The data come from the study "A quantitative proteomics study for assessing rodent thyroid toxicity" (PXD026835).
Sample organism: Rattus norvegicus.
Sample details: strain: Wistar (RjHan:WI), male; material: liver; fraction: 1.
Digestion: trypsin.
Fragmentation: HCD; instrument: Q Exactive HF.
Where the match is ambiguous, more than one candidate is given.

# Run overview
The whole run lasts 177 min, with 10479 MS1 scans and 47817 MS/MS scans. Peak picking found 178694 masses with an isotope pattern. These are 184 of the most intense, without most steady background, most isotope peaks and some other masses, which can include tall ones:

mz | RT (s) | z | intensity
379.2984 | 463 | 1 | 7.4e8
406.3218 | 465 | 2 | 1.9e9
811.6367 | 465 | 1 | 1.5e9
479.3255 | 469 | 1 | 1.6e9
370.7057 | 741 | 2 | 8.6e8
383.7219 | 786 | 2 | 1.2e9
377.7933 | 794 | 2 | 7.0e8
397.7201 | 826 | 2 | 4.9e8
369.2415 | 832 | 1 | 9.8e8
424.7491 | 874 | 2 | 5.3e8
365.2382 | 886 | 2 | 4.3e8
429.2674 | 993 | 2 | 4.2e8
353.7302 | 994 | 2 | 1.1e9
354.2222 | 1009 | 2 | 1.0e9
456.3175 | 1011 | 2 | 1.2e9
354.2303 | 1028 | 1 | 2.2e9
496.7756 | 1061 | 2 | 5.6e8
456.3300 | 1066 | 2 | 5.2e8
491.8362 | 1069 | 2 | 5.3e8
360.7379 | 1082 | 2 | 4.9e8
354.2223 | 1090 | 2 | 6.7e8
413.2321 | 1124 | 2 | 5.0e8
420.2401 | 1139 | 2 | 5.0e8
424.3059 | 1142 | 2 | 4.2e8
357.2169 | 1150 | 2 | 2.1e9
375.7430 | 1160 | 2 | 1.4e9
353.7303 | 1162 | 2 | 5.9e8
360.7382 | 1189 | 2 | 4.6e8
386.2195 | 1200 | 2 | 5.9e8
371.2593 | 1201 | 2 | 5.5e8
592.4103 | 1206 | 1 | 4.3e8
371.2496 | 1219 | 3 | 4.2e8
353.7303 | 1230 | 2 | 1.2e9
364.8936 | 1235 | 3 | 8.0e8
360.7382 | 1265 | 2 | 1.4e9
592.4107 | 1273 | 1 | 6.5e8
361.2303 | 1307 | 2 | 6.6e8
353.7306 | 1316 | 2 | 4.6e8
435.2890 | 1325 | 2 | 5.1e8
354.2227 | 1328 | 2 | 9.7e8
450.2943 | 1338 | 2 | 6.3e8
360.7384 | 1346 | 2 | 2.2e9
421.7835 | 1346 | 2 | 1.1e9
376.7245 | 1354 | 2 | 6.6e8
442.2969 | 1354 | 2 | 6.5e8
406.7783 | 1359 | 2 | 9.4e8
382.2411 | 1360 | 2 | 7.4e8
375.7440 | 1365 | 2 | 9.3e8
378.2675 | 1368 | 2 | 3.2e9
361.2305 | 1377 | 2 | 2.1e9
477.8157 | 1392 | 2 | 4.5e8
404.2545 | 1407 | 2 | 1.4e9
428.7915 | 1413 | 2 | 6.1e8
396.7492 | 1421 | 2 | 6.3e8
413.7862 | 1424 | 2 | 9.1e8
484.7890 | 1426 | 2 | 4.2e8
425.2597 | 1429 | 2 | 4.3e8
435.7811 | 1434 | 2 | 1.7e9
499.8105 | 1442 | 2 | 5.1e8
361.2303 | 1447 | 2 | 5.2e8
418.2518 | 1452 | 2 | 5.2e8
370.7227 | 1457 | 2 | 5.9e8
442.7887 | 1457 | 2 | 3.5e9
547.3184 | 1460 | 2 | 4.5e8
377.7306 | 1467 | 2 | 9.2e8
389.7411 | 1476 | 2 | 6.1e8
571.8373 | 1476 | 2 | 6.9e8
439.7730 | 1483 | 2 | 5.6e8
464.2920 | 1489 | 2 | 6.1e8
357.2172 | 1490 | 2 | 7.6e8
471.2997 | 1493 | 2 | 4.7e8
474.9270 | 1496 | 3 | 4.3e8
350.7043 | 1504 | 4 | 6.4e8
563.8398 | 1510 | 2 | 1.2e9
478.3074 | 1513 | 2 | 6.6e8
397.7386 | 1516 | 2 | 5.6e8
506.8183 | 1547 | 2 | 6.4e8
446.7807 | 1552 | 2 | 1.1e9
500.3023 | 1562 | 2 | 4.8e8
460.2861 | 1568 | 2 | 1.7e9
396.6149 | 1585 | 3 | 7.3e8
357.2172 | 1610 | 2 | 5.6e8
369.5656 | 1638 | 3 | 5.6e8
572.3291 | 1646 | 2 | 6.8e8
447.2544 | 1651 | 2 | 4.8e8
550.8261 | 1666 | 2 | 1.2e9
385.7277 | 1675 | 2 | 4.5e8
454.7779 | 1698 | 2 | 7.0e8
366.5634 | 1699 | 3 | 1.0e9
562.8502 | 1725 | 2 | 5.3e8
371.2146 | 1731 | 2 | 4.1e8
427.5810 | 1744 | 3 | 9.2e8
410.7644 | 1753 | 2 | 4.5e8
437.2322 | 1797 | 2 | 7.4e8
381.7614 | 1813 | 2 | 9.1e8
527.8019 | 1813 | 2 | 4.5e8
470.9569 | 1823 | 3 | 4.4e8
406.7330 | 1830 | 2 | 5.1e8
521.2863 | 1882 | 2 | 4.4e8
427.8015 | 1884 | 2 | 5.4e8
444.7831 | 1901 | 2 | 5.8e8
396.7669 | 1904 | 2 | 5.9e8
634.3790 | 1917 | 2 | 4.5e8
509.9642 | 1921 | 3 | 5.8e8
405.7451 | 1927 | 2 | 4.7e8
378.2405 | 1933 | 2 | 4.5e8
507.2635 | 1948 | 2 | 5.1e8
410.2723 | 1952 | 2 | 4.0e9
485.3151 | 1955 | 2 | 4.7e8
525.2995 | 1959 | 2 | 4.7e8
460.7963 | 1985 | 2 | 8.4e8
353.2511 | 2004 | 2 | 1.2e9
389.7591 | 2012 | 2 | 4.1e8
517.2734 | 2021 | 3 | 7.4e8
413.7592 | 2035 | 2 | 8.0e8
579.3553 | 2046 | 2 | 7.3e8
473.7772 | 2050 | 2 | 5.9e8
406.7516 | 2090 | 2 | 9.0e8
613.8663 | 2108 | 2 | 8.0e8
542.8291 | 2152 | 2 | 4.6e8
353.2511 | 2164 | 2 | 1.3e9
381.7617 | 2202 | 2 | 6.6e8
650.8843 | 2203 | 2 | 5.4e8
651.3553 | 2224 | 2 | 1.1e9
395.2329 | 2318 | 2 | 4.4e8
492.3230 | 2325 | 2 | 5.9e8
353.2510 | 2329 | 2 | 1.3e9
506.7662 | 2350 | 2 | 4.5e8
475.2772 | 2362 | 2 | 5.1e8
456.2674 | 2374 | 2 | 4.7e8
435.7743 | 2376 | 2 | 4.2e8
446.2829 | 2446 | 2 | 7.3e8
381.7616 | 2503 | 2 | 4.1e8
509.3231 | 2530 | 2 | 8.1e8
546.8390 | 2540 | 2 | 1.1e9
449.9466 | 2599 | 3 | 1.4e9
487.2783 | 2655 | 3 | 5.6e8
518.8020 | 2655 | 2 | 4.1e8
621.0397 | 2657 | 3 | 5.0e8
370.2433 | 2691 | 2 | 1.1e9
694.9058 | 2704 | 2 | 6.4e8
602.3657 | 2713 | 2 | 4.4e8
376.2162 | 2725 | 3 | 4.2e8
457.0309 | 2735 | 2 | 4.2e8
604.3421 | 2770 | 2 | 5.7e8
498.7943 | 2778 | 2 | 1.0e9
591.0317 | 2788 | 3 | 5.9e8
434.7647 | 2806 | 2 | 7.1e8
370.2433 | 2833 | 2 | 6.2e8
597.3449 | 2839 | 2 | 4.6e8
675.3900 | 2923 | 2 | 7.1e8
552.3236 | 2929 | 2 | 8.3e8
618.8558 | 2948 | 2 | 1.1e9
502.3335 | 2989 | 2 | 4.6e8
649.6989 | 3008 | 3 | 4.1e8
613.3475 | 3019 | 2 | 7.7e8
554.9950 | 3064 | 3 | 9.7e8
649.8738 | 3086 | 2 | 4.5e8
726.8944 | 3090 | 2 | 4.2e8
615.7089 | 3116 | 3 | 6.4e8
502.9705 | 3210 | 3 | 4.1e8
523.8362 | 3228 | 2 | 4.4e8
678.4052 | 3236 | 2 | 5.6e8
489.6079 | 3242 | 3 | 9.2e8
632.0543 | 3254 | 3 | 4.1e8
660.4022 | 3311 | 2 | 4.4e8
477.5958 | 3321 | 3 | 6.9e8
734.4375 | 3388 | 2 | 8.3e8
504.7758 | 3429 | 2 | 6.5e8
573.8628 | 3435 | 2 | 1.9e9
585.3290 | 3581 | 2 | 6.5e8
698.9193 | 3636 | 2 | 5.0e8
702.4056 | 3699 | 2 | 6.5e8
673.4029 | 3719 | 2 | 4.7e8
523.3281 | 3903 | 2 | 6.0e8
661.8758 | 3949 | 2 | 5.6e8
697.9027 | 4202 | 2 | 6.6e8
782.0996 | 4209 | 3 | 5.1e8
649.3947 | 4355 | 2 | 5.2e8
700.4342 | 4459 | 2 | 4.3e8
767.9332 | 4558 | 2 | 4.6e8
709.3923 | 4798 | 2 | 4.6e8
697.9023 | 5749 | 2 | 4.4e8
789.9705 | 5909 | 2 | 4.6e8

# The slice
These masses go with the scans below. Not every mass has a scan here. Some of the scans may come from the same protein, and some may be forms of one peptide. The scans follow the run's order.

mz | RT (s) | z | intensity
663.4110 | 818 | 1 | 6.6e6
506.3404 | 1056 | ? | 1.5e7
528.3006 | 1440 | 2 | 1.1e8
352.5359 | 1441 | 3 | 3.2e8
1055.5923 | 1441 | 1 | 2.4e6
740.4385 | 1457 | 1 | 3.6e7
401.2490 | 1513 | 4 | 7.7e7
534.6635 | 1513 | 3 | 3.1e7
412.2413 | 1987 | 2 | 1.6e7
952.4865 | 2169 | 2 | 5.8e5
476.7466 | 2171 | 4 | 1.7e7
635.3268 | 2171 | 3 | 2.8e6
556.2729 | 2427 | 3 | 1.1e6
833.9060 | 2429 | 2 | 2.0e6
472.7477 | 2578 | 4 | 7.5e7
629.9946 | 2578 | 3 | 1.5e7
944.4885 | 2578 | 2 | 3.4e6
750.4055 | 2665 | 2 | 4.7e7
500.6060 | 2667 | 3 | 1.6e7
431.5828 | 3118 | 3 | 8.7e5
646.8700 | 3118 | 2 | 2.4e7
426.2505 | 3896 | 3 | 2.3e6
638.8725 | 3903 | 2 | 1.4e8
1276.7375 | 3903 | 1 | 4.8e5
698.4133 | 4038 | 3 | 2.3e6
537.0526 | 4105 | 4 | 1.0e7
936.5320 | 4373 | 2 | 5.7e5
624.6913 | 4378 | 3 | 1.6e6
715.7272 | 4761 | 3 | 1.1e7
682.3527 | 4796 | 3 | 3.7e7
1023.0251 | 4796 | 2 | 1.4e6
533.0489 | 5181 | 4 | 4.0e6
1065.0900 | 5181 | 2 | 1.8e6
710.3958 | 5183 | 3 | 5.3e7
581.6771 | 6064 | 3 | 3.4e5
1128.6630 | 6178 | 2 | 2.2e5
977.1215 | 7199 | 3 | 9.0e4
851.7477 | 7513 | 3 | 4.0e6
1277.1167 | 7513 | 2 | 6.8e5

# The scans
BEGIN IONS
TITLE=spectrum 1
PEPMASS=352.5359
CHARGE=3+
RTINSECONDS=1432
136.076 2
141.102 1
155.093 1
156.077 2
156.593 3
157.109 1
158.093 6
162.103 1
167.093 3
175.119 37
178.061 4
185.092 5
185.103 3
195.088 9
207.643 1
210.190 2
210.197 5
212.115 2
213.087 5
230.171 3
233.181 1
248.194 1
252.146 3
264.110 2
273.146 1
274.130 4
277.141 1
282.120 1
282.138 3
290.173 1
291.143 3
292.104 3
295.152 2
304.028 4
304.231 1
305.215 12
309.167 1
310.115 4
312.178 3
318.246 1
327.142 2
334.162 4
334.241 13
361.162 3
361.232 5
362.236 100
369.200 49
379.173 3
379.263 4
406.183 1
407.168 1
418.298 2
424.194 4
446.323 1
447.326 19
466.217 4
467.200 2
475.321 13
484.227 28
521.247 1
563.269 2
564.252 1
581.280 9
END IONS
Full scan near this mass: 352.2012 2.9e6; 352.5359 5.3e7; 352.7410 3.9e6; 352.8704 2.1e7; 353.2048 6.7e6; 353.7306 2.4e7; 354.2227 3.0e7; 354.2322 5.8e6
Ions assigned: 175.119 y_1 +R, 312.178 y_2 +H, 156.593 y_2^2, 369.200 y_3 +G, 185.103 y_3^2, 484.227 y_4 +D, 581.280 y_5 +P, 291.143 y_5^2, 362.236 b_1 +[TMTpro]-G, 475.321 b_2 +I, 157.109 y_1-H2O, 158.093 y_1-NH3, 295.152 y_2-NH3, 466.217 y_4-H2O, 467.200 y_4-NH3, 563.269 y_5-H2O, 564.252 y_5-NH3, 282.138 y_5-H2O^2, 334.241 a_1, 447.326 a_2, 167.093 int(GH-CO), 185.092 int(PD-CO), 195.088 int(GH), 213.087 int(PD), 310.115 int(DGH), 407.168 int(PDGH), 305.215 cleaved tag
Proposed sequence: [TMTpro]-GIPDGHR (99%)

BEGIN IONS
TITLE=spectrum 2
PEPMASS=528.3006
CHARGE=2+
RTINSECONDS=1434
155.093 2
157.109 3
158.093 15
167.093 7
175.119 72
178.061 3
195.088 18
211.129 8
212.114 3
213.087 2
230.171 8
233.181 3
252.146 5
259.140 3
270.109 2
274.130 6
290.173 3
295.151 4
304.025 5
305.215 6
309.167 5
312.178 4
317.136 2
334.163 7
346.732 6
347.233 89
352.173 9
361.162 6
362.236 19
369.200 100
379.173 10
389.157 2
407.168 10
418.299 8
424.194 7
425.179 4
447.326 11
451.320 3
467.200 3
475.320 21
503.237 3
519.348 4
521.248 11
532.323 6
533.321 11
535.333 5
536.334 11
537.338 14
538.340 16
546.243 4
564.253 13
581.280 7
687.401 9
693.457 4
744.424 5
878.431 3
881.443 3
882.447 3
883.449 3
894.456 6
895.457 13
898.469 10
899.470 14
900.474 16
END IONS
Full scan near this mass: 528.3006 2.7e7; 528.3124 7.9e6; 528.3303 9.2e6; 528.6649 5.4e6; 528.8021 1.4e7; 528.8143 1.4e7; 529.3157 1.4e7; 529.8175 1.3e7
The same neutral mass as scan 1, in a different charge state and at about the same time. Recurring here: scan 1's b_1, b_2, y_1, y_2, y_3 and y_5.
Ions assigned: 175.119 y_1 +R, 312.178 y_2 +H, 369.200 y_3 +G, 581.280 y_5 +PD, 362.236 b_1 +[TMTpro]-G, 475.320 b_2 +I, 687.401 b_4 +PD, 744.424 b_5 +G, 157.109 y_1-H2O, 158.093 y_1-NH3, 295.151 y_2-NH3, 352.173 y_3-NH3, 467.200 y_4-NH3, 564.253 y_5-NH3, 447.326 a_2, 167.093 int(GH-CO), 195.088 int(GH), 213.087 int(PD), 270.109 int(PDG), 407.168 int(PDGH), 305.215 cleaved tag
Proposed sequence: [TMTpro]-GIPDGHR (98%)

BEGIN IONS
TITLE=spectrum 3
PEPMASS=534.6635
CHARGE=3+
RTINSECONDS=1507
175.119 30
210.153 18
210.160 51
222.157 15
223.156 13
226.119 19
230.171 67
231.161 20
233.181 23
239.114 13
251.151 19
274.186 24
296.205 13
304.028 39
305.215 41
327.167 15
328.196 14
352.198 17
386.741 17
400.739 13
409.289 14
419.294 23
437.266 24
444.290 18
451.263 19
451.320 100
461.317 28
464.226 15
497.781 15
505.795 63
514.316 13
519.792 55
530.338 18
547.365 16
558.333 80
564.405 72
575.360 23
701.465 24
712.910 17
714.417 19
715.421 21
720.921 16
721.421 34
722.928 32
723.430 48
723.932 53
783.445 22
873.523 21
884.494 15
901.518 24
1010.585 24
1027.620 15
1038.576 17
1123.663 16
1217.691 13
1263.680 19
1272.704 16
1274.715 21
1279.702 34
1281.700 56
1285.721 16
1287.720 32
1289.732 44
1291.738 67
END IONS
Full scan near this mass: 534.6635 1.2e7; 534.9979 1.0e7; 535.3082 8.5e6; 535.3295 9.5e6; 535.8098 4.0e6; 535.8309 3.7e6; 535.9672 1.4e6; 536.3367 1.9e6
Ions assigned: 451.320 y_1 +K[TMTpro], 564.405 y_2 +L, 701.465 y_3 +H, 1027.620 y_6 +PQT, 514.316 y_6^2, 461.317 b_1 +[TMTpro]-R, 231.161 b_1^2, 575.360 b_2 +N, 400.739 b_4^2 +PQ, 901.518 b_5 +T, 451.263 b_5^2, 1038.576 b_6 +H, 519.792 b_6^2, 1123.663 y_7-H2O, 558.333 b_2-NH3, 328.196 b_3-NH3^2, 783.445 b_4-NH3, 884.494 b_5-NH3, 547.365 a_2, 873.523 a_5, 1010.585 a_6, 327.167 int(PQT), 352.198 int(THL), 464.226 int(PQTH), 305.215 cleaved tag
Proposed sequence: [TMTpro]-RNPQTHLK[TMTpro] (99%)

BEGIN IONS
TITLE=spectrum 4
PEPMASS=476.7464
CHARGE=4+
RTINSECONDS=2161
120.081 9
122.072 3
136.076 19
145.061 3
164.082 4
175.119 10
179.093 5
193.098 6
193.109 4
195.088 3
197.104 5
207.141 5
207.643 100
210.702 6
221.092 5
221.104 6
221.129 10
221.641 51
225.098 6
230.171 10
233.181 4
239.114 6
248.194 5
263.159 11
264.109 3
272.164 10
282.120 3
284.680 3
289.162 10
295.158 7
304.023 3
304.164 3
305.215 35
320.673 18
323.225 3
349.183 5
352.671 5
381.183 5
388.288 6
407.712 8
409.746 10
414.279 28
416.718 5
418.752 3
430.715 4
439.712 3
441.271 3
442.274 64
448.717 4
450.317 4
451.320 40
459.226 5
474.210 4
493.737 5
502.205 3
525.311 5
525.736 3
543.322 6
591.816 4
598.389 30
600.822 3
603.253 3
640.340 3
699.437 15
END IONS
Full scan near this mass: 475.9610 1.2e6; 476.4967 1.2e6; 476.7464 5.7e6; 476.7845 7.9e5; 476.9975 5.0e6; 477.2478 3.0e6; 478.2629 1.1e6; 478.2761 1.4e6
Ions assigned: 451.320 y_1 +K[TMTpro], 598.389 y_2 +F, 699.437 y_3 +T, 418.752 y_4^2 +H, 600.822 y_8^2, 442.274 b_1 +[TMTpro]-H, 221.641 b_1^2, 295.158 b_2^2 +M[Oxidation], 352.671 b_3^2 +N[Deamidated], 381.183 b_4^2 +G, 409.746 y_4-H2O^2, 591.816 y_8-H2O^2, 525.311 b_2-CH4SO, 640.340 b_3-CH4SO, 525.736 b_7-H2O^2, 414.279 a_1, 145.061 int(GS), 193.098 int(GY-CO), 197.104 int(SH-CO), 221.092 int(GY), 221.104 int(HT-H2O), 225.098 int(SH), 239.114 int(HT), 264.109 int(GSH-H2O), 282.120 int(GSH), 120.081 imm F, 136.076 imm Y, 305.215 cleaved tag
Proposed sequence: [TMTpro]-HM[Oxidation]N[Deamidated]GYGSHTFK[TMTpro] (99%)

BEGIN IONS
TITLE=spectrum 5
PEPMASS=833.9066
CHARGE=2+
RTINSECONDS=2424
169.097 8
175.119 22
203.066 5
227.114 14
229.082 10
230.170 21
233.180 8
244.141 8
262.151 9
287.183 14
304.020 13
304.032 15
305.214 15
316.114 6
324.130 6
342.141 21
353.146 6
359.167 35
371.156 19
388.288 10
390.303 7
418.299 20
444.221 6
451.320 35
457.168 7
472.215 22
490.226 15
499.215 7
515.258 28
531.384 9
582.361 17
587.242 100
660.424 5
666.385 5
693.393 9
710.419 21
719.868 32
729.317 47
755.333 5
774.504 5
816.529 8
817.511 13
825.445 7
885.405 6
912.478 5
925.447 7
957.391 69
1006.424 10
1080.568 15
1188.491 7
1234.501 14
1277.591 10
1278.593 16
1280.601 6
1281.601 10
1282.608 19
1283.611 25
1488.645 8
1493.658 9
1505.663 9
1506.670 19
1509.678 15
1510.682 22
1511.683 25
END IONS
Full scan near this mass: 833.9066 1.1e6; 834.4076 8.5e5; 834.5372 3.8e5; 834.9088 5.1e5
Ions assigned: 451.320 y_1 +K[TMTpro], 582.361 y_2 +M, 710.419 y_3 +Q, 825.445 y_4 +D, 912.478 y_5 +S, 1080.568 y_7 +PA, 719.868 y_10^2 +SRD, 229.082 b_2 +[Acetyl]-AD, 316.114 b_3 +S, 472.215 b_4 +R, 587.242 b_5 +D, 755.333 b_7 +PA, 957.391 b_9 +SD, 693.393 y_3-NH3, 444.221 a_4, 359.167 int(DSR), 371.156 int(DPAS), 499.215 int(PASDQ), 305.214 cleaved tag
Proposed sequence: [Acetyl]-ADSRDPASDQMK[TMTpro] (99%)

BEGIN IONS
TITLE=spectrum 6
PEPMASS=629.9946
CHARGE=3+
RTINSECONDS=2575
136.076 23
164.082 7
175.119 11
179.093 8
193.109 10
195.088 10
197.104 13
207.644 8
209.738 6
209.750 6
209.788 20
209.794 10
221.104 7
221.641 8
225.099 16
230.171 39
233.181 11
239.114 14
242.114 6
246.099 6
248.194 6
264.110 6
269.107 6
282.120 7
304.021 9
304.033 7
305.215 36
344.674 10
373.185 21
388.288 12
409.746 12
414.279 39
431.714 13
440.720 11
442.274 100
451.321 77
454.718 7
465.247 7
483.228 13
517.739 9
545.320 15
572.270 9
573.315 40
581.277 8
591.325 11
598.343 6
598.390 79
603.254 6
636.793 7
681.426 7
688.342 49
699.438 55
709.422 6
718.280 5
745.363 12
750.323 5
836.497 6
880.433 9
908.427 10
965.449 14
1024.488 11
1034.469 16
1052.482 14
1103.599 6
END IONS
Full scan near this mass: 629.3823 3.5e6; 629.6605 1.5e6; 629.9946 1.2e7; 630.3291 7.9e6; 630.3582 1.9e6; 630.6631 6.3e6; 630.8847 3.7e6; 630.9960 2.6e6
Against scan 4, the neutral mass is about 15.99 Da lighter. The peaks in common include that scan's b_1, b_1^2, y_1, y_2 and y_3. Moved by the same mass, divided by the ion's charge: scan 4's b_3^2 to 344.674, b_4^2 to 373.185.
Ions assigned: 451.321 y_1 +K[TMTpro], 598.390 y_2 +F, 699.438 y_3 +T, 836.497 y_4 +H, 442.274 b_1 +[TMTpro]-H, 221.641 b_1^2, 573.315 b_2 +M, 688.342 b_3 +N[Deamidated], 344.674 b_3^2, 745.363 b_4 +G, 373.185 b_4^2, 908.427 b_5 +Y, 454.718 b_5^2, 965.449 b_6 +G, 483.228 b_6^2, 1052.482 b_7 +S, 681.426 y_3-H2O, 409.746 y_4-H2O^2, 1034.469 b_7-H2O, 517.739 b_7-H2O^2, 636.793 b_9-H2O^2, 414.279 a_1, 545.320 a_2, 880.433 a_5, 1024.488 a_7, 197.104 int(SH-CO), 221.104 int(HT-H2O), 225.099 int(SH), 239.114 int(HT), 264.110 int(GSH-H2O), 282.120 int(GSH), 136.076 imm Y, 305.215 cleaved tag
Proposed sequence: [TMTpro]-HMN[Deamidated]GYGSHTFK[TMTpro] (99%)

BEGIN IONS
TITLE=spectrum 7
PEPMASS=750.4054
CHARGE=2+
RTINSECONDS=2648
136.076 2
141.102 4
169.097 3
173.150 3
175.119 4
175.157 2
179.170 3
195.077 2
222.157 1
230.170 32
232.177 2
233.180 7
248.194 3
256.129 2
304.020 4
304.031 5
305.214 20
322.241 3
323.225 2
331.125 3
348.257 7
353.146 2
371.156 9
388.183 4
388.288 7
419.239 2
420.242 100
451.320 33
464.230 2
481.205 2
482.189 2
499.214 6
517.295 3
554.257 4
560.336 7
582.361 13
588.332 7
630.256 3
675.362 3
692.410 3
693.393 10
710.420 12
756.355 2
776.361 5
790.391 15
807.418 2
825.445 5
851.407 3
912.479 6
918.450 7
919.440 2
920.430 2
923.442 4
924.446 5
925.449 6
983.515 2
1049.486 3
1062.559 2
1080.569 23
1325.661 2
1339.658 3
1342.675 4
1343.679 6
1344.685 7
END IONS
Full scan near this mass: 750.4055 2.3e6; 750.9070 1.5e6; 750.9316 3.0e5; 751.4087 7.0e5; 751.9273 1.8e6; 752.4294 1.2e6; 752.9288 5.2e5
Against scan 5, the neutral mass is about 167.00 Da lighter. The peaks in common include that scan's y_1, y_2, y_3, y_4, y_5 and y_7. Moved by the same mass: that scan's b_5 to 420.242 (b_1 here), b_7 to 588.332 (b_3 here), b_9 to 790.391 (b_5 here).
Ions assigned: 451.320 y_1 +K[TMTpro], 582.361 y_2 +M, 710.420 y_3 +Q, 825.445 y_4 +D, 912.479 y_5 +S, 983.515 y_6 +A, 1080.569 y_7 +P, 420.242 b_1 +[TMTpro]-D, 517.295 b_2 +P, 588.332 b_3 +A, 675.362 b_4 +S, 790.391 b_5 +D, 918.450 b_6 +Q, 1049.486 b_7 +M, 692.410 y_3-H2O, 693.393 y_3-NH3, 1062.559 y_7-H2O, 560.336 a_3, 141.102 int(PA-CO), 169.097 int(PA), 256.129 int(PAS), 331.125 int(SDQ), 371.156 int(PASD), 499.214 int(PASDQ), 630.256 int(PASDQM), 305.214 cleaved tag
Proposed sequence: [TMTpro]-DPASDQMK[TMTpro] (99%)

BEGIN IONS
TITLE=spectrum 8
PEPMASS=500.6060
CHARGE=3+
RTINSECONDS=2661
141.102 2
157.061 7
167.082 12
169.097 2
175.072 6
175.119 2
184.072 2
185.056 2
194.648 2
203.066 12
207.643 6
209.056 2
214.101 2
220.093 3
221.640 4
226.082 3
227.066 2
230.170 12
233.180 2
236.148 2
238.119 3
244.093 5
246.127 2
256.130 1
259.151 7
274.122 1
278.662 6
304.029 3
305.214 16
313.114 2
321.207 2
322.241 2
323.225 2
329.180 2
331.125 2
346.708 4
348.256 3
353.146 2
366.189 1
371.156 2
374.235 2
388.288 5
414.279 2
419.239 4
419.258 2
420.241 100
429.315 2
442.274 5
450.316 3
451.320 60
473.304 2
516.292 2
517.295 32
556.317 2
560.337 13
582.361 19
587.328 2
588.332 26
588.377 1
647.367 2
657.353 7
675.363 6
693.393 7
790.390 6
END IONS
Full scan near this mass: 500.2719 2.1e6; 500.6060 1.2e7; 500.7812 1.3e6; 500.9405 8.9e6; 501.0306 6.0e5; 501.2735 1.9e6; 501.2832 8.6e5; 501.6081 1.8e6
Same neutral mass as scan 7, in a different charge state and at about the same time. The peaks in common include scan 7's b_1, b_2, b_3, b_4, b_5, y_1 and y_2.
Ions assigned: 451.320 y_1 +K[TMTpro], 582.361 y_2 +M, 420.241 b_1 +[TMTpro]-D, 517.295 b_2 +P, 588.332 b_3 +A, 675.363 b_4 +S, 790.390 b_5 +D, 693.393 y_3-NH3, 657.353 b_4-H2O, 560.337 a_3, 647.367 a_4, 141.102 int(PA-CO), 169.097 int(PA), 175.072 int(SD-CO), 185.056 int(SD-H2O), 203.066 int(SD), 238.119 int(PAS-H2O), 244.093 int(DQ), 256.130 int(PAS), 313.114 int(SDQ-H2O), 331.125 int(SDQ), 371.156 int(PASD), 305.214 cleaved tag
Proposed sequence: [TMTpro]-DPASDQMK[TMTpro] (99%)

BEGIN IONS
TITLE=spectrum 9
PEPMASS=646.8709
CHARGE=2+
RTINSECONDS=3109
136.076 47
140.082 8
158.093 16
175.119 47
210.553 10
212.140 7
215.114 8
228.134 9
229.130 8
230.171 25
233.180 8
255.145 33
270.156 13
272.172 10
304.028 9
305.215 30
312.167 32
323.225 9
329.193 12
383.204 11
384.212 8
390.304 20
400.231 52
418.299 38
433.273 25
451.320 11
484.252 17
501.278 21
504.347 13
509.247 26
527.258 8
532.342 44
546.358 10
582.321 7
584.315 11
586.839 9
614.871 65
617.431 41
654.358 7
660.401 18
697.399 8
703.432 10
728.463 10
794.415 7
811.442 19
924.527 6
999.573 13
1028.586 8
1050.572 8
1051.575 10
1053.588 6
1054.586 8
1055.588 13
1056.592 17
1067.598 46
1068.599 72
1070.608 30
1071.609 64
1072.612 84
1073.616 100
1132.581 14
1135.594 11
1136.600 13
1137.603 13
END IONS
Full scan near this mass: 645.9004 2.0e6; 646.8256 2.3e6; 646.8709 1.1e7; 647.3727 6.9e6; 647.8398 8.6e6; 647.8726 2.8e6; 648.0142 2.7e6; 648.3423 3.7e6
Ions assigned: 175.119 y_1 +R, 272.172 y_2 +P, 329.193 y_3 +G, 400.231 y_4 +A, 501.278 y_5 +T, 418.299 b_1 +[TMTpro]-L, 532.342 b_2 +N, 158.093 y_1-NH3, 255.145 y_2-NH3, 312.167 y_3-NH3, 383.204 y_4-NH3, 484.252 y_5-NH3, 584.315 y_6-CH4SO, 697.399 y_7-CH4SO, 811.442 y_8-CH4SO, 728.463 b_4-CH4SO, 390.304 a_1, 504.347 a_2, 617.431 a_3, 614.871 p-CH4SO^2, 305.215 cleaved tag
Proposed sequence: [TMTpro]-LNIM[Oxidation]TAGPR (99%)

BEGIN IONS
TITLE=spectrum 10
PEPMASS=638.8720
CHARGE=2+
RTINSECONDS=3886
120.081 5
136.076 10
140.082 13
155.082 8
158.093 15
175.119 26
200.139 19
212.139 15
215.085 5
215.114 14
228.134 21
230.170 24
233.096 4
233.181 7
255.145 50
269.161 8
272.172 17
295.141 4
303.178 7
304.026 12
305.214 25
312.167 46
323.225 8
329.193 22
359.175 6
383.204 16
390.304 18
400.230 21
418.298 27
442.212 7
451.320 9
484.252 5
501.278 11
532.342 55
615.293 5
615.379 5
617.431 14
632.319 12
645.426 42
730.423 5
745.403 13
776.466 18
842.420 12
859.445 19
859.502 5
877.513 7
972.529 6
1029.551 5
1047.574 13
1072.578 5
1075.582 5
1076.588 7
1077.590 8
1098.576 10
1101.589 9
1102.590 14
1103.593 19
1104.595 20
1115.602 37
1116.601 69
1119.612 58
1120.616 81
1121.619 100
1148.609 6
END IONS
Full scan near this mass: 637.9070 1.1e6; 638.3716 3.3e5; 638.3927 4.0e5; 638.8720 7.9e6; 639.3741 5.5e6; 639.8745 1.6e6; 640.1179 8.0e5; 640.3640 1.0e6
Compared with scan 9, this peptide measures about 16.00 Da lighter. The peaks in common include that scan's b_1, b_2, y_1, y_2, y_3, y_4 and y_5.
Ions assigned: 175.119 y_1 +R, 272.172 y_2 +P, 329.193 y_3 +G, 400.230 y_4 +A, 501.278 y_5 +T, 632.319 y_6 +M, 745.403 y_7 +I, 859.445 y_8 +N, 418.298 b_1 +[TMTpro]-L, 532.342 b_2 +N, 645.426 b_3 +I, 776.466 b_4 +M, 877.513 b_5 +T, 158.093 y_1-NH3, 255.145 y_2-NH3, 312.167 y_3-NH3, 383.204 y_4-NH3, 484.252 y_5-NH3, 615.293 y_6-NH3, 842.420 y_8-NH3, 859.502 b_5-H2O, 390.304 a_1, 617.431 a_3, 155.082 int(GP), 200.139 int(NI-CO), 215.085 int(MT-H2O), 228.134 int(NI), 233.096 int(MT), 359.175 int(NIM), 305.214 cleaved tag
Proposed sequence: [TMTpro]-LNIMTAGPR (99%)

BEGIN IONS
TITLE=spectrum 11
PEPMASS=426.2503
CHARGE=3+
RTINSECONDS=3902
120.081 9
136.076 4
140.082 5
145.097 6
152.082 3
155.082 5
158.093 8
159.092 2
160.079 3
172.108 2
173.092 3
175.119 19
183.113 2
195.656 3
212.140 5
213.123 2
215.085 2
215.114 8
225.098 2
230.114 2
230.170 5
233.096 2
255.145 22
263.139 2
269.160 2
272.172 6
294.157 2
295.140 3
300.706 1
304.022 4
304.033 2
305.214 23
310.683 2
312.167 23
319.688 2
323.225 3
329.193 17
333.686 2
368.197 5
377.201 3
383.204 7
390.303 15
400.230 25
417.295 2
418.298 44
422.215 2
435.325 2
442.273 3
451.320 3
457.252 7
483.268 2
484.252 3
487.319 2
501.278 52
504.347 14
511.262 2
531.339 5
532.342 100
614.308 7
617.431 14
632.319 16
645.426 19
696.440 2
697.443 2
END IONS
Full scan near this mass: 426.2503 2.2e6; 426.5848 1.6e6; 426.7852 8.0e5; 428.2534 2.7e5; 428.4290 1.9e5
Same neutral mass as scan 10, in a different charge state and at about the same time. The peaks in common include scan 10's b_2, b_3, y_1, y_2, y_3, y_4, y_5 and y_6.
Ions assigned: 175.119 y_1 +R, 272.172 y_2 +P, 329.193 y_3 +G, 400.230 y_4 +A, 501.278 y_5 +T, 632.319 y_6 +M, 418.298 b_1 +[TMTpro]-L, 532.342 b_2 +N, 645.426 b_3 +I, 158.093 y_1-NH3, 255.145 y_2-NH3, 312.167 y_3-NH3, 383.204 y_4-NH3, 483.268 y_5-H2O, 484.252 y_5-NH3, 614.308 y_6-H2O, 390.303 a_1, 504.347 a_2, 617.431 a_3, 145.097 int(TA-CO), 155.082 int(GP), 173.092 int(TA), 215.085 int(MT-H2O), 230.114 int(TAG), 233.096 int(MT), 305.214 cleaved tag
Proposed sequence: [TMTpro]-LNIMTAGPR (99%)

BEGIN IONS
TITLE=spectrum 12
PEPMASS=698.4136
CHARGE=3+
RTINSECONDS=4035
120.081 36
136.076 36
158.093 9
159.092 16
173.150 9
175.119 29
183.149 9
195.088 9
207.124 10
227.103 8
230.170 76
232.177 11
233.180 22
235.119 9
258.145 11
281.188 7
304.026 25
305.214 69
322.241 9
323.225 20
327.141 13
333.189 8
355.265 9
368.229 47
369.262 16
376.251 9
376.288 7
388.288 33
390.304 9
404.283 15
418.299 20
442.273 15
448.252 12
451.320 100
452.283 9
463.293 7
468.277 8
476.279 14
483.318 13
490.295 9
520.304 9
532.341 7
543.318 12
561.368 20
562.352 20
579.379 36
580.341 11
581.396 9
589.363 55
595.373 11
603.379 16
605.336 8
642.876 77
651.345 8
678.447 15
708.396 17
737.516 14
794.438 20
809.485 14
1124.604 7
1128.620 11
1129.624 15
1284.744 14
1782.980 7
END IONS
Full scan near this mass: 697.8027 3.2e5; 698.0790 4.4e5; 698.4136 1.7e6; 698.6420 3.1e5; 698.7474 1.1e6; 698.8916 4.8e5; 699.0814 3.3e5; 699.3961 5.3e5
Ions assigned: 451.320 y_1 +K[TMTpro], 579.379 y_2 +Q, 678.447 y_3 +V, 809.485 y_4 +M, 737.516 b_1 +[TMTpro]-K[TMTpro], 369.262 b_1^2, 483.318 b_3^2 +VE, 1284.744 b_6 +GFD, 642.876 b_6^2, 708.396 b_7^2 +M, 561.368 y_2-H2O, 562.352 y_2-NH3, 120.081 imm F, 305.214 cleaved tag
Proposed sequence: [TMTpro]-K[TMTpro]VEGFDMVQK[TMTpro] (99%)

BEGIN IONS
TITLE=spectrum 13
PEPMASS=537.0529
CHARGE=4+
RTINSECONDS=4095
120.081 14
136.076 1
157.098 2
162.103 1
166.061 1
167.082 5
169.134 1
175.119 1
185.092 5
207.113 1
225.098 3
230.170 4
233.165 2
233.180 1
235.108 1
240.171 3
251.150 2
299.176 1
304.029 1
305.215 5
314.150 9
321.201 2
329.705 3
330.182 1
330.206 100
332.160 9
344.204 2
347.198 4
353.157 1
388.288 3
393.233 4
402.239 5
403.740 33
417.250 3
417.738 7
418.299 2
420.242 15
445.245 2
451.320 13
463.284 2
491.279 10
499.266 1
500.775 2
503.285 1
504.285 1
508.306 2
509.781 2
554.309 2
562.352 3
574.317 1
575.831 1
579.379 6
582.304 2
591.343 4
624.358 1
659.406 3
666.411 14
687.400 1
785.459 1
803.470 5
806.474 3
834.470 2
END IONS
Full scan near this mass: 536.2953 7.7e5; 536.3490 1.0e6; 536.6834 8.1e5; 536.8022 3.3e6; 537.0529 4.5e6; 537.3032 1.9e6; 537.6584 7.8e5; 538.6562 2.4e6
Ions assigned: 451.320 y_1 +K[TMTpro], 579.379 y_2 +Q, 666.411 y_3 +S, 803.470 y_4 +H, 402.239 y_4^2, 575.831 y_7^2 +SFI, 624.358 y_8^2 +P, 420.242 b_1 +[TMTpro]-D, 491.279 b_2 +A, 562.352 y_2-NH3, 785.459 y_4-H2O, 393.233 y_4-H2O^2, 574.317 b_3-CH4SO, 687.400 b_4-CH4SO, 834.470 b_5-CH4SO, 463.284 a_2, 314.150 int(FPS-H2O), 332.160 int(FPS), 353.157 int(HSQ), 445.245 int(LFPS), 582.304 int(PSFIH), 120.081 imm F, 305.215 cleaved tag
Proposed sequence: [TMTpro]-DAM[Oxidation]LFPSFIHSQK[TMTpro] (90%)

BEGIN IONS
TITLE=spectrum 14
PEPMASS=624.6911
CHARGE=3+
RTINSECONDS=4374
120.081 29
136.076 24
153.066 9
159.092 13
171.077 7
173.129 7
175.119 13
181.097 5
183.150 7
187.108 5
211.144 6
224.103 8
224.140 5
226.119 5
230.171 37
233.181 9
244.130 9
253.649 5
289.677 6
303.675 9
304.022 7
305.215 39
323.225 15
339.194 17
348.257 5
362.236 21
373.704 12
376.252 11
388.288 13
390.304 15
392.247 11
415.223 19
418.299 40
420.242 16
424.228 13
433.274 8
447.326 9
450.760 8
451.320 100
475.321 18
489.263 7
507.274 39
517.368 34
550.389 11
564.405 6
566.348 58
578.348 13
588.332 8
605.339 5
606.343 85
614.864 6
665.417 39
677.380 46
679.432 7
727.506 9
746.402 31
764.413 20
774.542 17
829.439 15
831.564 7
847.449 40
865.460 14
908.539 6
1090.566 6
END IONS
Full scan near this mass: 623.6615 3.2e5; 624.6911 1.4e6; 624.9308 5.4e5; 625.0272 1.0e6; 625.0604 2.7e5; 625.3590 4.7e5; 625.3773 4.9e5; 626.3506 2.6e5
Ions assigned: 451.320 y_1 +K[TMTpro], 566.348 y_2 +D, 665.417 y_3 +V, 908.539 y_6 +SGV, 420.242 b_1 +[TMTpro]-D, 507.274 b_2 +S, 606.343 b_3 +V, 677.380 b_4 +A, 764.413 b_5 +S, 865.460 b_6 +T, 489.263 b_2-H2O, 588.332 b_3-H2O, 746.402 b_5-H2O, 847.449 b_6-H2O, 1090.566 b_9-H2O, 392.247 a_1, 578.348 a_3, 187.108 int(SV), 226.119 int(VSG-H2O), 244.130 int(VSG), 305.215 cleaved tag
Proposed sequence: [TMTpro]-DSVASTVSGVVDK[TMTpro] (99%)

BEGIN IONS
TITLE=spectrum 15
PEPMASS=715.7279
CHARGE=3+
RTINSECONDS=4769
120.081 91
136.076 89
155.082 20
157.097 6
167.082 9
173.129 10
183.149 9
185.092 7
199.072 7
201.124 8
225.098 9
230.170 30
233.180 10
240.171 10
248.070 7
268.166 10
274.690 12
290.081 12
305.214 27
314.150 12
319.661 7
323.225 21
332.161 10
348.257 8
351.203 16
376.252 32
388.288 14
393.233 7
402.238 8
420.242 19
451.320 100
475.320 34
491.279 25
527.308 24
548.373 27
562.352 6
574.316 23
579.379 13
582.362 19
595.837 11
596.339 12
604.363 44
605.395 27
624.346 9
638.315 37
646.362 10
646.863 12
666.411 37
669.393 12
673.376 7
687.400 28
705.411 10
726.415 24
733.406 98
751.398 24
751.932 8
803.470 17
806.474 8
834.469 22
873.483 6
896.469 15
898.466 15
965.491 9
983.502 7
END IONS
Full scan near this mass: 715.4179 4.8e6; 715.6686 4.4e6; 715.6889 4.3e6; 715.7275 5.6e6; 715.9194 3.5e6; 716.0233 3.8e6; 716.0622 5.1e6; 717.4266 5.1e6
The same neutral mass as scan 13, at another charge, but 11 min later. Recurring here: that scan's b_1, b_2, y_1, y_2, y_3, y_4 and y_4^2.
Ions assigned: 451.320 y_1 +K[TMTpro], 579.379 y_2 +Q, 666.411 y_3 +S, 803.470 y_4 +H, 402.238 y_4^2, 420.242 b_1 +[TMTpro]-D, 491.279 b_2 +A, 638.315 b_3 +M[Oxidation], 751.398 b_4 +L, 898.466 b_5 +F, 562.352 y_2-NH3, 393.233 y_4-H2O^2, 574.316 b_3-CH4SO, 687.400 b_4-CH4SO, 834.469 b_5-CH4SO, 314.150 int(FPS-H2O), 332.161 int(FPS), 120.081 imm F, 305.214 cleaved tag
Proposed sequence: [TMTpro]-DAM[Oxidation]LFPSFIHSQK[TMTpro] (99%)

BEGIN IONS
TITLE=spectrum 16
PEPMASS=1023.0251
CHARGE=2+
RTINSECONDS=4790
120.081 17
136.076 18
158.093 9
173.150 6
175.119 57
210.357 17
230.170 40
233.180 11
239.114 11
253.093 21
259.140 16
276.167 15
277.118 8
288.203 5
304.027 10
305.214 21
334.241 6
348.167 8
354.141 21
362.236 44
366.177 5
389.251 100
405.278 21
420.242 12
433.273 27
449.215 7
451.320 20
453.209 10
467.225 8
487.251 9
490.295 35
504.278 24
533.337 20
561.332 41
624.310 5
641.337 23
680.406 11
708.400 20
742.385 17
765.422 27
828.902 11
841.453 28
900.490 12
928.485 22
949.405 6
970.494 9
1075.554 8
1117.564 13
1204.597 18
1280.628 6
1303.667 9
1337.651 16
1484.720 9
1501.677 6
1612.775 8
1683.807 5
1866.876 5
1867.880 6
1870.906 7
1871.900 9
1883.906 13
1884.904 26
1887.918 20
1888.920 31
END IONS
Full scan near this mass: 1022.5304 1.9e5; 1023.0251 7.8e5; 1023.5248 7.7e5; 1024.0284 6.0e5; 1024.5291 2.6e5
Ions assigned: 175.119 y_1 +R, 276.167 y_2 +T, 389.251 y_3 +I, 504.278 y_4 +D, 641.337 y_5 +H, 742.385 y_6 +T, 841.453 y_7 +V, 970.494 y_8 +E, 1117.564 y_9 +F, 1280.628 y_10 +Y, 1337.651 y_11 +G, 1484.720 y_12 +F, 1612.775 y_14 +GA, 1683.807 y_15 +A, 362.236 b_1 +[TMTpro]-G, 433.273 b_2 +A, 490.295 b_3 +G, 561.332 b_4 +A, 708.400 b_5 +F, 765.422 b_6 +G, 928.485 b_7 +Y, 1075.554 b_8 +F, 1204.597 b_9 +E, 1303.667 b_10 +V, 828.902 b_13^2 +THD, 158.093 y_1-NH3, 259.140 y_2-NH3, 487.251 y_4-NH3, 624.310 y_5-NH3, 334.241 a_1, 405.278 a_2, 533.337 a_4, 680.406 a_5, 900.490 a_7, 239.114 int(TH), 253.093 int(HD), 277.118 int(FE), 354.141 int(THD), 366.177 int(HDI), 453.209 int(VTHD), 467.225 int(EVTH), 120.081 imm F, 136.076 imm Y, 305.214 cleaved tag
Proposed sequence: [TMTpro]-GAGAFGYFEVTHDITR (99%)

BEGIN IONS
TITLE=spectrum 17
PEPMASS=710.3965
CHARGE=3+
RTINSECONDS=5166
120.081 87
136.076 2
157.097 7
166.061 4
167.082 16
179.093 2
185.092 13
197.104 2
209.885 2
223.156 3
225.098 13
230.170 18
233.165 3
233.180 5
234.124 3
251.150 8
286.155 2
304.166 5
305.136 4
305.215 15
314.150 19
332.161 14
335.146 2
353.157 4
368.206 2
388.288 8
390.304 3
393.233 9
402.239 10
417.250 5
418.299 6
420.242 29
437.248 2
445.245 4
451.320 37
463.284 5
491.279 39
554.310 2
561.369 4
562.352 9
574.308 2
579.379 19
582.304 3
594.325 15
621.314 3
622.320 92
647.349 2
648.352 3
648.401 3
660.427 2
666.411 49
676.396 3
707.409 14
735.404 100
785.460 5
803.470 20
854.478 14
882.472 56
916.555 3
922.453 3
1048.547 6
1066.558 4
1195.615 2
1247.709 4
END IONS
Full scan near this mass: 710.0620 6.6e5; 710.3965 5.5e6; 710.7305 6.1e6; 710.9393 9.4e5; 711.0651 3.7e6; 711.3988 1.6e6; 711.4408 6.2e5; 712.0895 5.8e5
Compared with scan 15, this peptide measures about 15.99 Da lighter. Recurring here: that scan's b_1, b_2, y_1, y_2, y_3, y_4 and y_4^2. Moved by the same mass: that scan's b_3 to 622.320, b_4 to 735.404, b_5 to 882.472.
Ions assigned: 451.320 y_1 +K[TMTpro], 579.379 y_2 +Q, 666.411 y_3 +S, 803.470 y_4 +H, 402.239 y_4^2, 916.555 y_5 +I, 1247.709 y_8 +PSF, 420.242 b_1 +[TMTpro]-D, 491.279 b_2 +A, 622.320 b_3 +M, 735.404 b_4 +L, 882.472 b_5 +F, 1066.558 b_7 +PS, 561.369 y_2-H2O, 562.352 y_2-NH3, 648.401 y_3-H2O, 785.460 y_4-H2O, 393.233 y_4-H2O^2, 1048.547 b_7-H2O, 1195.615 b_8-H2O, 463.284 a_2, 594.325 a_3, 707.409 a_4, 854.478 a_5, 157.097 int(PS-CO), 167.082 int(PS-H2O), 185.092 int(PS), 197.104 int(HS-CO), 223.156 int(IH-CO), 225.098 int(HS), 251.150 int(IH), 314.150 int(FPS-H2O), 332.161 int(FPS), 335.146 int(HSQ-H2O), 353.157 int(HSQ), 445.245 int(LFPS), 582.304 int(PSFIH), 120.081 imm F, 305.215 cleaved tag
Proposed sequence: [TMTpro]-DAMLFPSFIHSQK[TMTpro] (99%)

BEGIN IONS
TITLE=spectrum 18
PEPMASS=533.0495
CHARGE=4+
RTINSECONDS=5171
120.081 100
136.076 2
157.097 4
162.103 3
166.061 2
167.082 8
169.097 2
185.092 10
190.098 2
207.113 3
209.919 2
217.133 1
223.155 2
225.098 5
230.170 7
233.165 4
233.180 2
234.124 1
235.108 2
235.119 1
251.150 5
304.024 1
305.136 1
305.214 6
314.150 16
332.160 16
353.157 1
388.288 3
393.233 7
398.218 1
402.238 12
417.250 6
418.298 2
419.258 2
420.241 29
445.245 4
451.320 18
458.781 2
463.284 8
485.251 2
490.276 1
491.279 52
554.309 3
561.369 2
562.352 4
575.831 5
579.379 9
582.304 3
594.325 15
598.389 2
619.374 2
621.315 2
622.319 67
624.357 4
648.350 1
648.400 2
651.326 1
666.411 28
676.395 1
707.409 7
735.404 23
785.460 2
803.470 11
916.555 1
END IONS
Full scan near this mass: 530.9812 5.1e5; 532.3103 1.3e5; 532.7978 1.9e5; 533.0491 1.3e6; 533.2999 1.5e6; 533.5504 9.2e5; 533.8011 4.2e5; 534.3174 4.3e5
Same neutral mass as scan 17, at another charge and at about the same time. Shared peaks include that scan's b_3, b_4, y_1, y_2, y_3, y_4, y_4^2 and y_5.
Ions assigned: 451.320 y_1 +K[TMTpro], 579.379 y_2 +Q, 666.411 y_3 +S, 803.470 y_4 +H, 402.238 y_4^2, 916.555 y_5 +I, 458.781 y_5^2, 575.831 y_7^2 +SF, 624.357 y_8^2 +P, 420.241 b_1 +[TMTpro]-D, 491.279 b_2 +A, 622.319 b_3 +M, 735.404 b_4 +L, 561.369 y_2-H2O, 562.352 y_2-NH3, 648.400 y_3-H2O, 785.460 y_4-H2O, 393.233 y_4-H2O^2, 463.284 a_2, 594.325 a_3, 707.409 a_4, 157.097 int(PS-CO), 167.082 int(PS-H2O), 185.092 int(PS), 207.113 int(SF-CO), 223.155 int(IH-CO), 225.098 int(HS), 235.108 int(SF), 251.150 int(IH), 314.150 int(FPS-H2O), 332.160 int(FPS), 353.157 int(HSQ), 398.218 int(FIH), 445.245 int(LFPS), 485.251 int(SFIH), 582.304 int(PSFIH), 120.081 imm F, 305.214 cleaved tag
Proposed sequence: [TMTpro]-DAMLFPSFIHSQK[TMTpro] (99%)

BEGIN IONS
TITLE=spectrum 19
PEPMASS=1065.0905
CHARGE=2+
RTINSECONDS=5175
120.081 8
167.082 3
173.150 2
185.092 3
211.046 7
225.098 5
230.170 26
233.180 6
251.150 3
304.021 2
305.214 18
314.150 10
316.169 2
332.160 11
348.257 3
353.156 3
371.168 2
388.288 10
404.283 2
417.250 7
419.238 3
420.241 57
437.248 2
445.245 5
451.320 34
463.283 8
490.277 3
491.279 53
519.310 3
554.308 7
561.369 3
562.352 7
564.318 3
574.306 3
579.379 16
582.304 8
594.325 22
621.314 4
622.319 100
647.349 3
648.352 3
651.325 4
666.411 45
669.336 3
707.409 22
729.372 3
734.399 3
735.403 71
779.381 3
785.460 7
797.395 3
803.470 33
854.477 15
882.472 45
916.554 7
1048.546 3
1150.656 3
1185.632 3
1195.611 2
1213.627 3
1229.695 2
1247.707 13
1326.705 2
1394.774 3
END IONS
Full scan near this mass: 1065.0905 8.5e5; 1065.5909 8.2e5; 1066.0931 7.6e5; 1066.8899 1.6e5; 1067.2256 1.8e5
The same neutral mass as scan 17, at another charge and at about the same time. Shared peaks include that scan's b_4, b_5, y_1, y_2, y_3, y_4, y_5 and y_8.
Ions assigned: 451.320 y_1 +K[TMTpro], 579.379 y_2 +Q, 666.411 y_3 +S, 803.470 y_4 +H, 916.554 y_5 +I, 1150.656 y_7 +SF, 1247.707 y_8 +P, 1394.774 y_9 +F, 420.241 b_1 +[TMTpro]-D, 491.279 b_2 +A, 622.319 b_3 +M, 735.403 b_4 +L, 882.472 b_5 +F, 1213.627 b_8 +PSF, 1326.705 b_9 +I, 561.369 y_2-H2O, 562.352 y_2-NH3, 785.460 y_4-H2O, 1229.695 y_8-H2O, 1048.546 b_7-H2O, 1195.611 b_8-H2O, 463.283 a_2, 594.325 a_3, 707.409 a_4, 854.477 a_5, 1185.632 a_8, 167.082 int(PS-H2O), 185.092 int(PS), 225.098 int(HS), 251.150 int(IH), 314.150 int(FPS-H2O), 316.169 int(AML), 332.160 int(FPS), 353.156 int(HSQ), 445.245 int(LFPS), 582.304 int(PSFIH), 669.336 int(PSFIHS), 120.081 imm F, 305.214 cleaved tag
Proposed sequence: [TMTpro]-DAMLFPSFIHSQK[TMTpro] (99%)

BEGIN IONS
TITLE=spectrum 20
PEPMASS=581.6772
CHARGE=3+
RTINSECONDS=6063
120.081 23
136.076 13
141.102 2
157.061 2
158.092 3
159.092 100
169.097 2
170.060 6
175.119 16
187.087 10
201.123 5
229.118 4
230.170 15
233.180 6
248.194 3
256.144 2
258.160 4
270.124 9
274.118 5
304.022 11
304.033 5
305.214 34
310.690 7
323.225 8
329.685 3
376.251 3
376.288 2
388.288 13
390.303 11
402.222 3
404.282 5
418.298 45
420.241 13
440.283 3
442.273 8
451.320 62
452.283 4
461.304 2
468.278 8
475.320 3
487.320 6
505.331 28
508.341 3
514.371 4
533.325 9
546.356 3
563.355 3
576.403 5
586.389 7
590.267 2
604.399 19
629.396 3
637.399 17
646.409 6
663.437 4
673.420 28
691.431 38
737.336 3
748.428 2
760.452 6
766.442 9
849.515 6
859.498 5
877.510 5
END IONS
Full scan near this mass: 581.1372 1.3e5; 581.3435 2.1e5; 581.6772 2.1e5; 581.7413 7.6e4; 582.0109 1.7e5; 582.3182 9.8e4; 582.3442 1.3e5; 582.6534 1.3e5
Ions assigned: 451.320 y_1 +K[TMTpro], 637.399 y_2 +W, 766.442 y_3 +E, 418.298 b_1 +[TMTpro]-L, 505.331 b_2 +S, 604.399 b_3 +V, 691.431 b_4 +S, 877.510 b_5 +W, 310.690 y_2-NH3^2, 748.428 y_3-H2O, 487.320 b_2-H2O, 586.389 b_3-H2O, 673.420 b_4-H2O, 859.498 b_5-H2O, 390.303 a_1, 576.403 a_3, 663.437 a_4, 849.515 a_5, 201.123 int(VE-CO), 229.118 int(VE), 274.118 int(SW), 159.092 imm W, 305.214 cleaved tag
Proposed sequence: [TMTpro]-LSVSWVEWK[TMTpro] isolated at M+1 (99%)

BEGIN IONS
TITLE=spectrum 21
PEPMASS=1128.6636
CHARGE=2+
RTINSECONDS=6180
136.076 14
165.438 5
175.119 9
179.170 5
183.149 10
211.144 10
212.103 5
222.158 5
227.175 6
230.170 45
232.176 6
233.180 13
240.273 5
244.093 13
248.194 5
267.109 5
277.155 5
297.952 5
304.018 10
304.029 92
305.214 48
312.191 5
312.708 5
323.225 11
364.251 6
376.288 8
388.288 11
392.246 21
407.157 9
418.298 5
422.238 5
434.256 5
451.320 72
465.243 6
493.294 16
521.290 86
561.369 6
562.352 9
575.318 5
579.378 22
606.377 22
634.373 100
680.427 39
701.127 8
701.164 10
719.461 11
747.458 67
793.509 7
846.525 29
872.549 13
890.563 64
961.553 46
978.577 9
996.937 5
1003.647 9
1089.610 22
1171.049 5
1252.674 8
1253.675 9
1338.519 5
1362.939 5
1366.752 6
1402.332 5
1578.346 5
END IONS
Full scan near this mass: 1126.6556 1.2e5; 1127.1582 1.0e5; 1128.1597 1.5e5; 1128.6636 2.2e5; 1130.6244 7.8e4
Ions assigned: 451.320 y_1 +K[TMTpro], 579.378 y_2 +Q, 680.427 y_3 +T, 793.509 y_4 +L, 890.563 y_5 +P, 1003.647 y_6 +L, 392.246 b_1 +[TMTpro]-S, 521.290 b_2 +E, 634.373 b_3 +L, 747.458 b_4 +L, 846.525 b_5 +V, 961.553 b_6 +D, 1089.610 b_7 +Q, 1252.674 b_8 +Y, 561.369 y_2-H2O, 562.352 y_2-NH3, 872.549 y_5-H2O, 364.251 a_1, 493.294 a_2, 606.377 a_3, 719.461 a_4, 183.149 int(LP-CO), 211.144 int(LP), 227.175 int(LL), 244.093 int(DQ), 277.155 int(YL), 312.191 int(PLT), 407.157 int(DQY), 136.076 imm Y, 305.214 cleaved tag, 1253.675 b_8 13C
Proposed sequence: [TMTpro]-SELLVDQYLPLTQK[TMTpro] isolated at M+1 (99%)

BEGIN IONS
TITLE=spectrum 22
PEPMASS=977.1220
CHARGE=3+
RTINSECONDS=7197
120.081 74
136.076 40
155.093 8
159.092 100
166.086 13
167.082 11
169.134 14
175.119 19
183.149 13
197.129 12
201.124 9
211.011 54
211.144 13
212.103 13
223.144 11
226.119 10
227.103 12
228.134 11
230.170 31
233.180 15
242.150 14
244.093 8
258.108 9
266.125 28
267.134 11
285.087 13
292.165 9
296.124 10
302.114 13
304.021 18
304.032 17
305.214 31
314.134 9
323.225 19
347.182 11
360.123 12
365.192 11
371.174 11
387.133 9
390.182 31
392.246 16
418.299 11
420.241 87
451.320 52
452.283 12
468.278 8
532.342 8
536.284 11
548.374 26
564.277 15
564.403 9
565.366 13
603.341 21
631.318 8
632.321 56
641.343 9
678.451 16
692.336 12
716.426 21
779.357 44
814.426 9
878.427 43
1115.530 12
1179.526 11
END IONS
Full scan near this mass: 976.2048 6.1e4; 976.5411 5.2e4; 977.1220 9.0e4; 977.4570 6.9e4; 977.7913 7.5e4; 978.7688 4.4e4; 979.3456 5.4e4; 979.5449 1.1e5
Ions assigned: 166.086 y_1 +F, 267.134 y_2 +T, 631.318 y_5 +HQV, 420.241 b_1 +[TMTpro]-D, 632.321 b_3 +PD, 779.357 b_4 +M[Oxidation], 878.427 b_5 +V, 1179.526 b_7 +WD, 814.426 b_5-CH4SO, 1115.530 b_7-CH4SO, 392.246 a_1, 296.124 int(PES-H2O), 314.134 int(PES), 360.123 int(PDM[Oxidation]), 365.192 int(HQV), 371.174 int(LC[Carbamidomethyl]P), 387.133 int(C[Carbamidomethyl]PE), 564.277 int(PESLH), 692.336 int(PESLHQ), 120.081 imm F, 159.092 imm W, 305.214 cleaved tag
Proposed sequence: [TMTpro]-DPDM[Oxidation]VWDFWSLC[Carbamidomethyl]PESLHQVTF (90%)

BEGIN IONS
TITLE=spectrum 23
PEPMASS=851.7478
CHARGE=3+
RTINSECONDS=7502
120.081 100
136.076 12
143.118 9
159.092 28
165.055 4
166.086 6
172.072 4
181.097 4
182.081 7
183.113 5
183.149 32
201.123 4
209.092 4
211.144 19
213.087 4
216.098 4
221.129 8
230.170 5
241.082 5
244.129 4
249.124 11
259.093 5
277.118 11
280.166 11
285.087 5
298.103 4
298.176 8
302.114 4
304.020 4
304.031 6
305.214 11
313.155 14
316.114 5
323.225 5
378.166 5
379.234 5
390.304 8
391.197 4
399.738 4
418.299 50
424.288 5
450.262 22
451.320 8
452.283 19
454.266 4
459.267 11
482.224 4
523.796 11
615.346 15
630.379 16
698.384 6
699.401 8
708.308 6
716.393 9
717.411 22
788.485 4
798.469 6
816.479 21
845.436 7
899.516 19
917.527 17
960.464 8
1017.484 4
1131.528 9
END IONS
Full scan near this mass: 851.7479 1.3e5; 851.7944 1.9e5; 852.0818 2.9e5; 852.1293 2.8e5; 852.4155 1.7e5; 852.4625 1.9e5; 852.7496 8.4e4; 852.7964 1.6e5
Ions assigned: 166.086 y_1 +F, 313.155 y_2 +F, 452.283 b_1 +[TMTpro]-F, 615.346 b_2 +Y, 716.393 b_3 +T, 845.436 b_4 +E, 960.464 b_5 +D, 1017.484 b_6 +G, 1131.528 b_7 +N, 698.384 b_3-H2O, 424.288 a_1, 120.081 imm F, 136.076 imm Y, 159.092 imm W, 305.214 cleaved tag
Proposed sequence: [TMTpro]-FYTEDGNWDLVGNNTPIFF (99%)

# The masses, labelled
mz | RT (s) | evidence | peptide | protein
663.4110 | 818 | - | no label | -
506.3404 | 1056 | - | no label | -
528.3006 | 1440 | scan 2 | [TMTpro]-GIPDGHR | Cat (or a close relative)
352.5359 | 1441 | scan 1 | [TMTpro]-GIPDGHR | Cat (or a close relative)
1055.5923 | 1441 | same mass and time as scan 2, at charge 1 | [TMTpro]-GIPDGHR | Cat (or a close relative)
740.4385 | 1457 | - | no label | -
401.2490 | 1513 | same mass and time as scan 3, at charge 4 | [TMTpro]-RNPQTHLK[TMTpro] | Cat
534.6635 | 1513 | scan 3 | [TMTpro]-RNPQTHLK[TMTpro] | Cat
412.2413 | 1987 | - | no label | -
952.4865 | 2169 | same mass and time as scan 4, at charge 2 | [TMTpro]-HM[Oxidation]N[Deamidated]GYGSHTFK[TMTpro] | Cat
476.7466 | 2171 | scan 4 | [TMTpro]-HM[Oxidation]N[Deamidated]GYGSHTFK[TMTpro] | Cat
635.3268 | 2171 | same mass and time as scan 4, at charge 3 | [TMTpro]-HM[Oxidation]N[Deamidated]GYGSHTFK[TMTpro] | Cat
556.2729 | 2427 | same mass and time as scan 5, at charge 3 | [Acetyl]-ADSRDPASDQMK[TMTpro] | Cat
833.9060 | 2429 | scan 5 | [Acetyl]-ADSRDPASDQMK[TMTpro] | Cat
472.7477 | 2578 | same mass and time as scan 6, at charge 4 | [TMTpro]-HMN[Deamidated]GYGSHTFK[TMTpro] | Cat
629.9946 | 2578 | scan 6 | [TMTpro]-HMN[Deamidated]GYGSHTFK[TMTpro] | Cat
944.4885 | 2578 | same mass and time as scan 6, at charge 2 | [TMTpro]-HMN[Deamidated]GYGSHTFK[TMTpro] | Cat
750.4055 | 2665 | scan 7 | [TMTpro]-DPASDQMK[TMTpro] | Cat
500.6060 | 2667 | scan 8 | [TMTpro]-DPASDQMK[TMTpro] | Cat
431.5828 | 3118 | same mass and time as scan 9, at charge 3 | [TMTpro]-LNIM[Oxidation]TAGPR | Cat
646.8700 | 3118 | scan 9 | [TMTpro]-LNIM[Oxidation]TAGPR | Cat
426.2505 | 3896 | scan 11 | [TMTpro]-LNIMTAGPR | Cat
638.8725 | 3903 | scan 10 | [TMTpro]-LNIMTAGPR | Cat
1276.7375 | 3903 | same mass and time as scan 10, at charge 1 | [TMTpro]-LNIMTAGPR | Cat
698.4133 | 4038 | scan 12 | [TMTpro]-K[TMTpro]VEGFDMVQK[TMTpro] | Plin2
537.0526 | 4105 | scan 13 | [TMTpro]-DAM[Oxidation]LFPSFIHSQK[TMTpro] | Cat
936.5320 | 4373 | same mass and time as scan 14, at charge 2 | [TMTpro]-DSVASTVSGVVDK[TMTpro] | Plin2
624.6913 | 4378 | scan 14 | [TMTpro]-DSVASTVSGVVDK[TMTpro] | Plin2
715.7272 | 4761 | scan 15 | [TMTpro]-DAM[Oxidation]LFPSFIHSQK[TMTpro] | Cat
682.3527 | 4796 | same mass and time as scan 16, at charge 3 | [TMTpro]-GAGAFGYFEVTHDITR | Cat
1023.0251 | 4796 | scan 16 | [TMTpro]-GAGAFGYFEVTHDITR | Cat
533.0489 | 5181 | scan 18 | [TMTpro]-DAMLFPSFIHSQK[TMTpro] | Cat
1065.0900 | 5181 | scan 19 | [TMTpro]-DAMLFPSFIHSQK[TMTpro] | Cat
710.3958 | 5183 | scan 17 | [TMTpro]-DAMLFPSFIHSQK[TMTpro] | Cat
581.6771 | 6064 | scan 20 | [TMTpro]-LSVSWVEWK[TMTpro] isolated at M+1 | Plin2
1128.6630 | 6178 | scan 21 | [TMTpro]-SELLVDQYLPLTQK[TMTpro] isolated at M+1 | Plin2
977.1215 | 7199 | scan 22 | [TMTpro]-DPDM[Oxidation]VWDFWSLC[Carbamidomethyl]PESLHQVTF | Cat
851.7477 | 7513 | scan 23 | [TMTpro]-FYTEDGNWDLVGNNTPIFF | Cat
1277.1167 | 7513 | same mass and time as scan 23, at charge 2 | [TMTpro]-FYTEDGNWDLVGNNTPIFF | Cat

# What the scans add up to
- Scans 1, 2, 3, 4, 5, 6, 7, 8, 9, 10, 11, 13, 15, 16, 17, 18, 19, 22 and 23: 10 peptides of Catalase (Cat, P04762). These scans cover residues 2-13, 39-47, 78-93, 136-154, 157-198 and 204-221 of its 527 residues. 1 of the peptides could also come from a close relative.
- Scans 12, 14, 20 and 21: 4 peptides of Perilipin (Plin2, A0A8I6AJ35). These scans cover residues 161-173, 214-227, 235-244 and 309-317 of its 454 residues.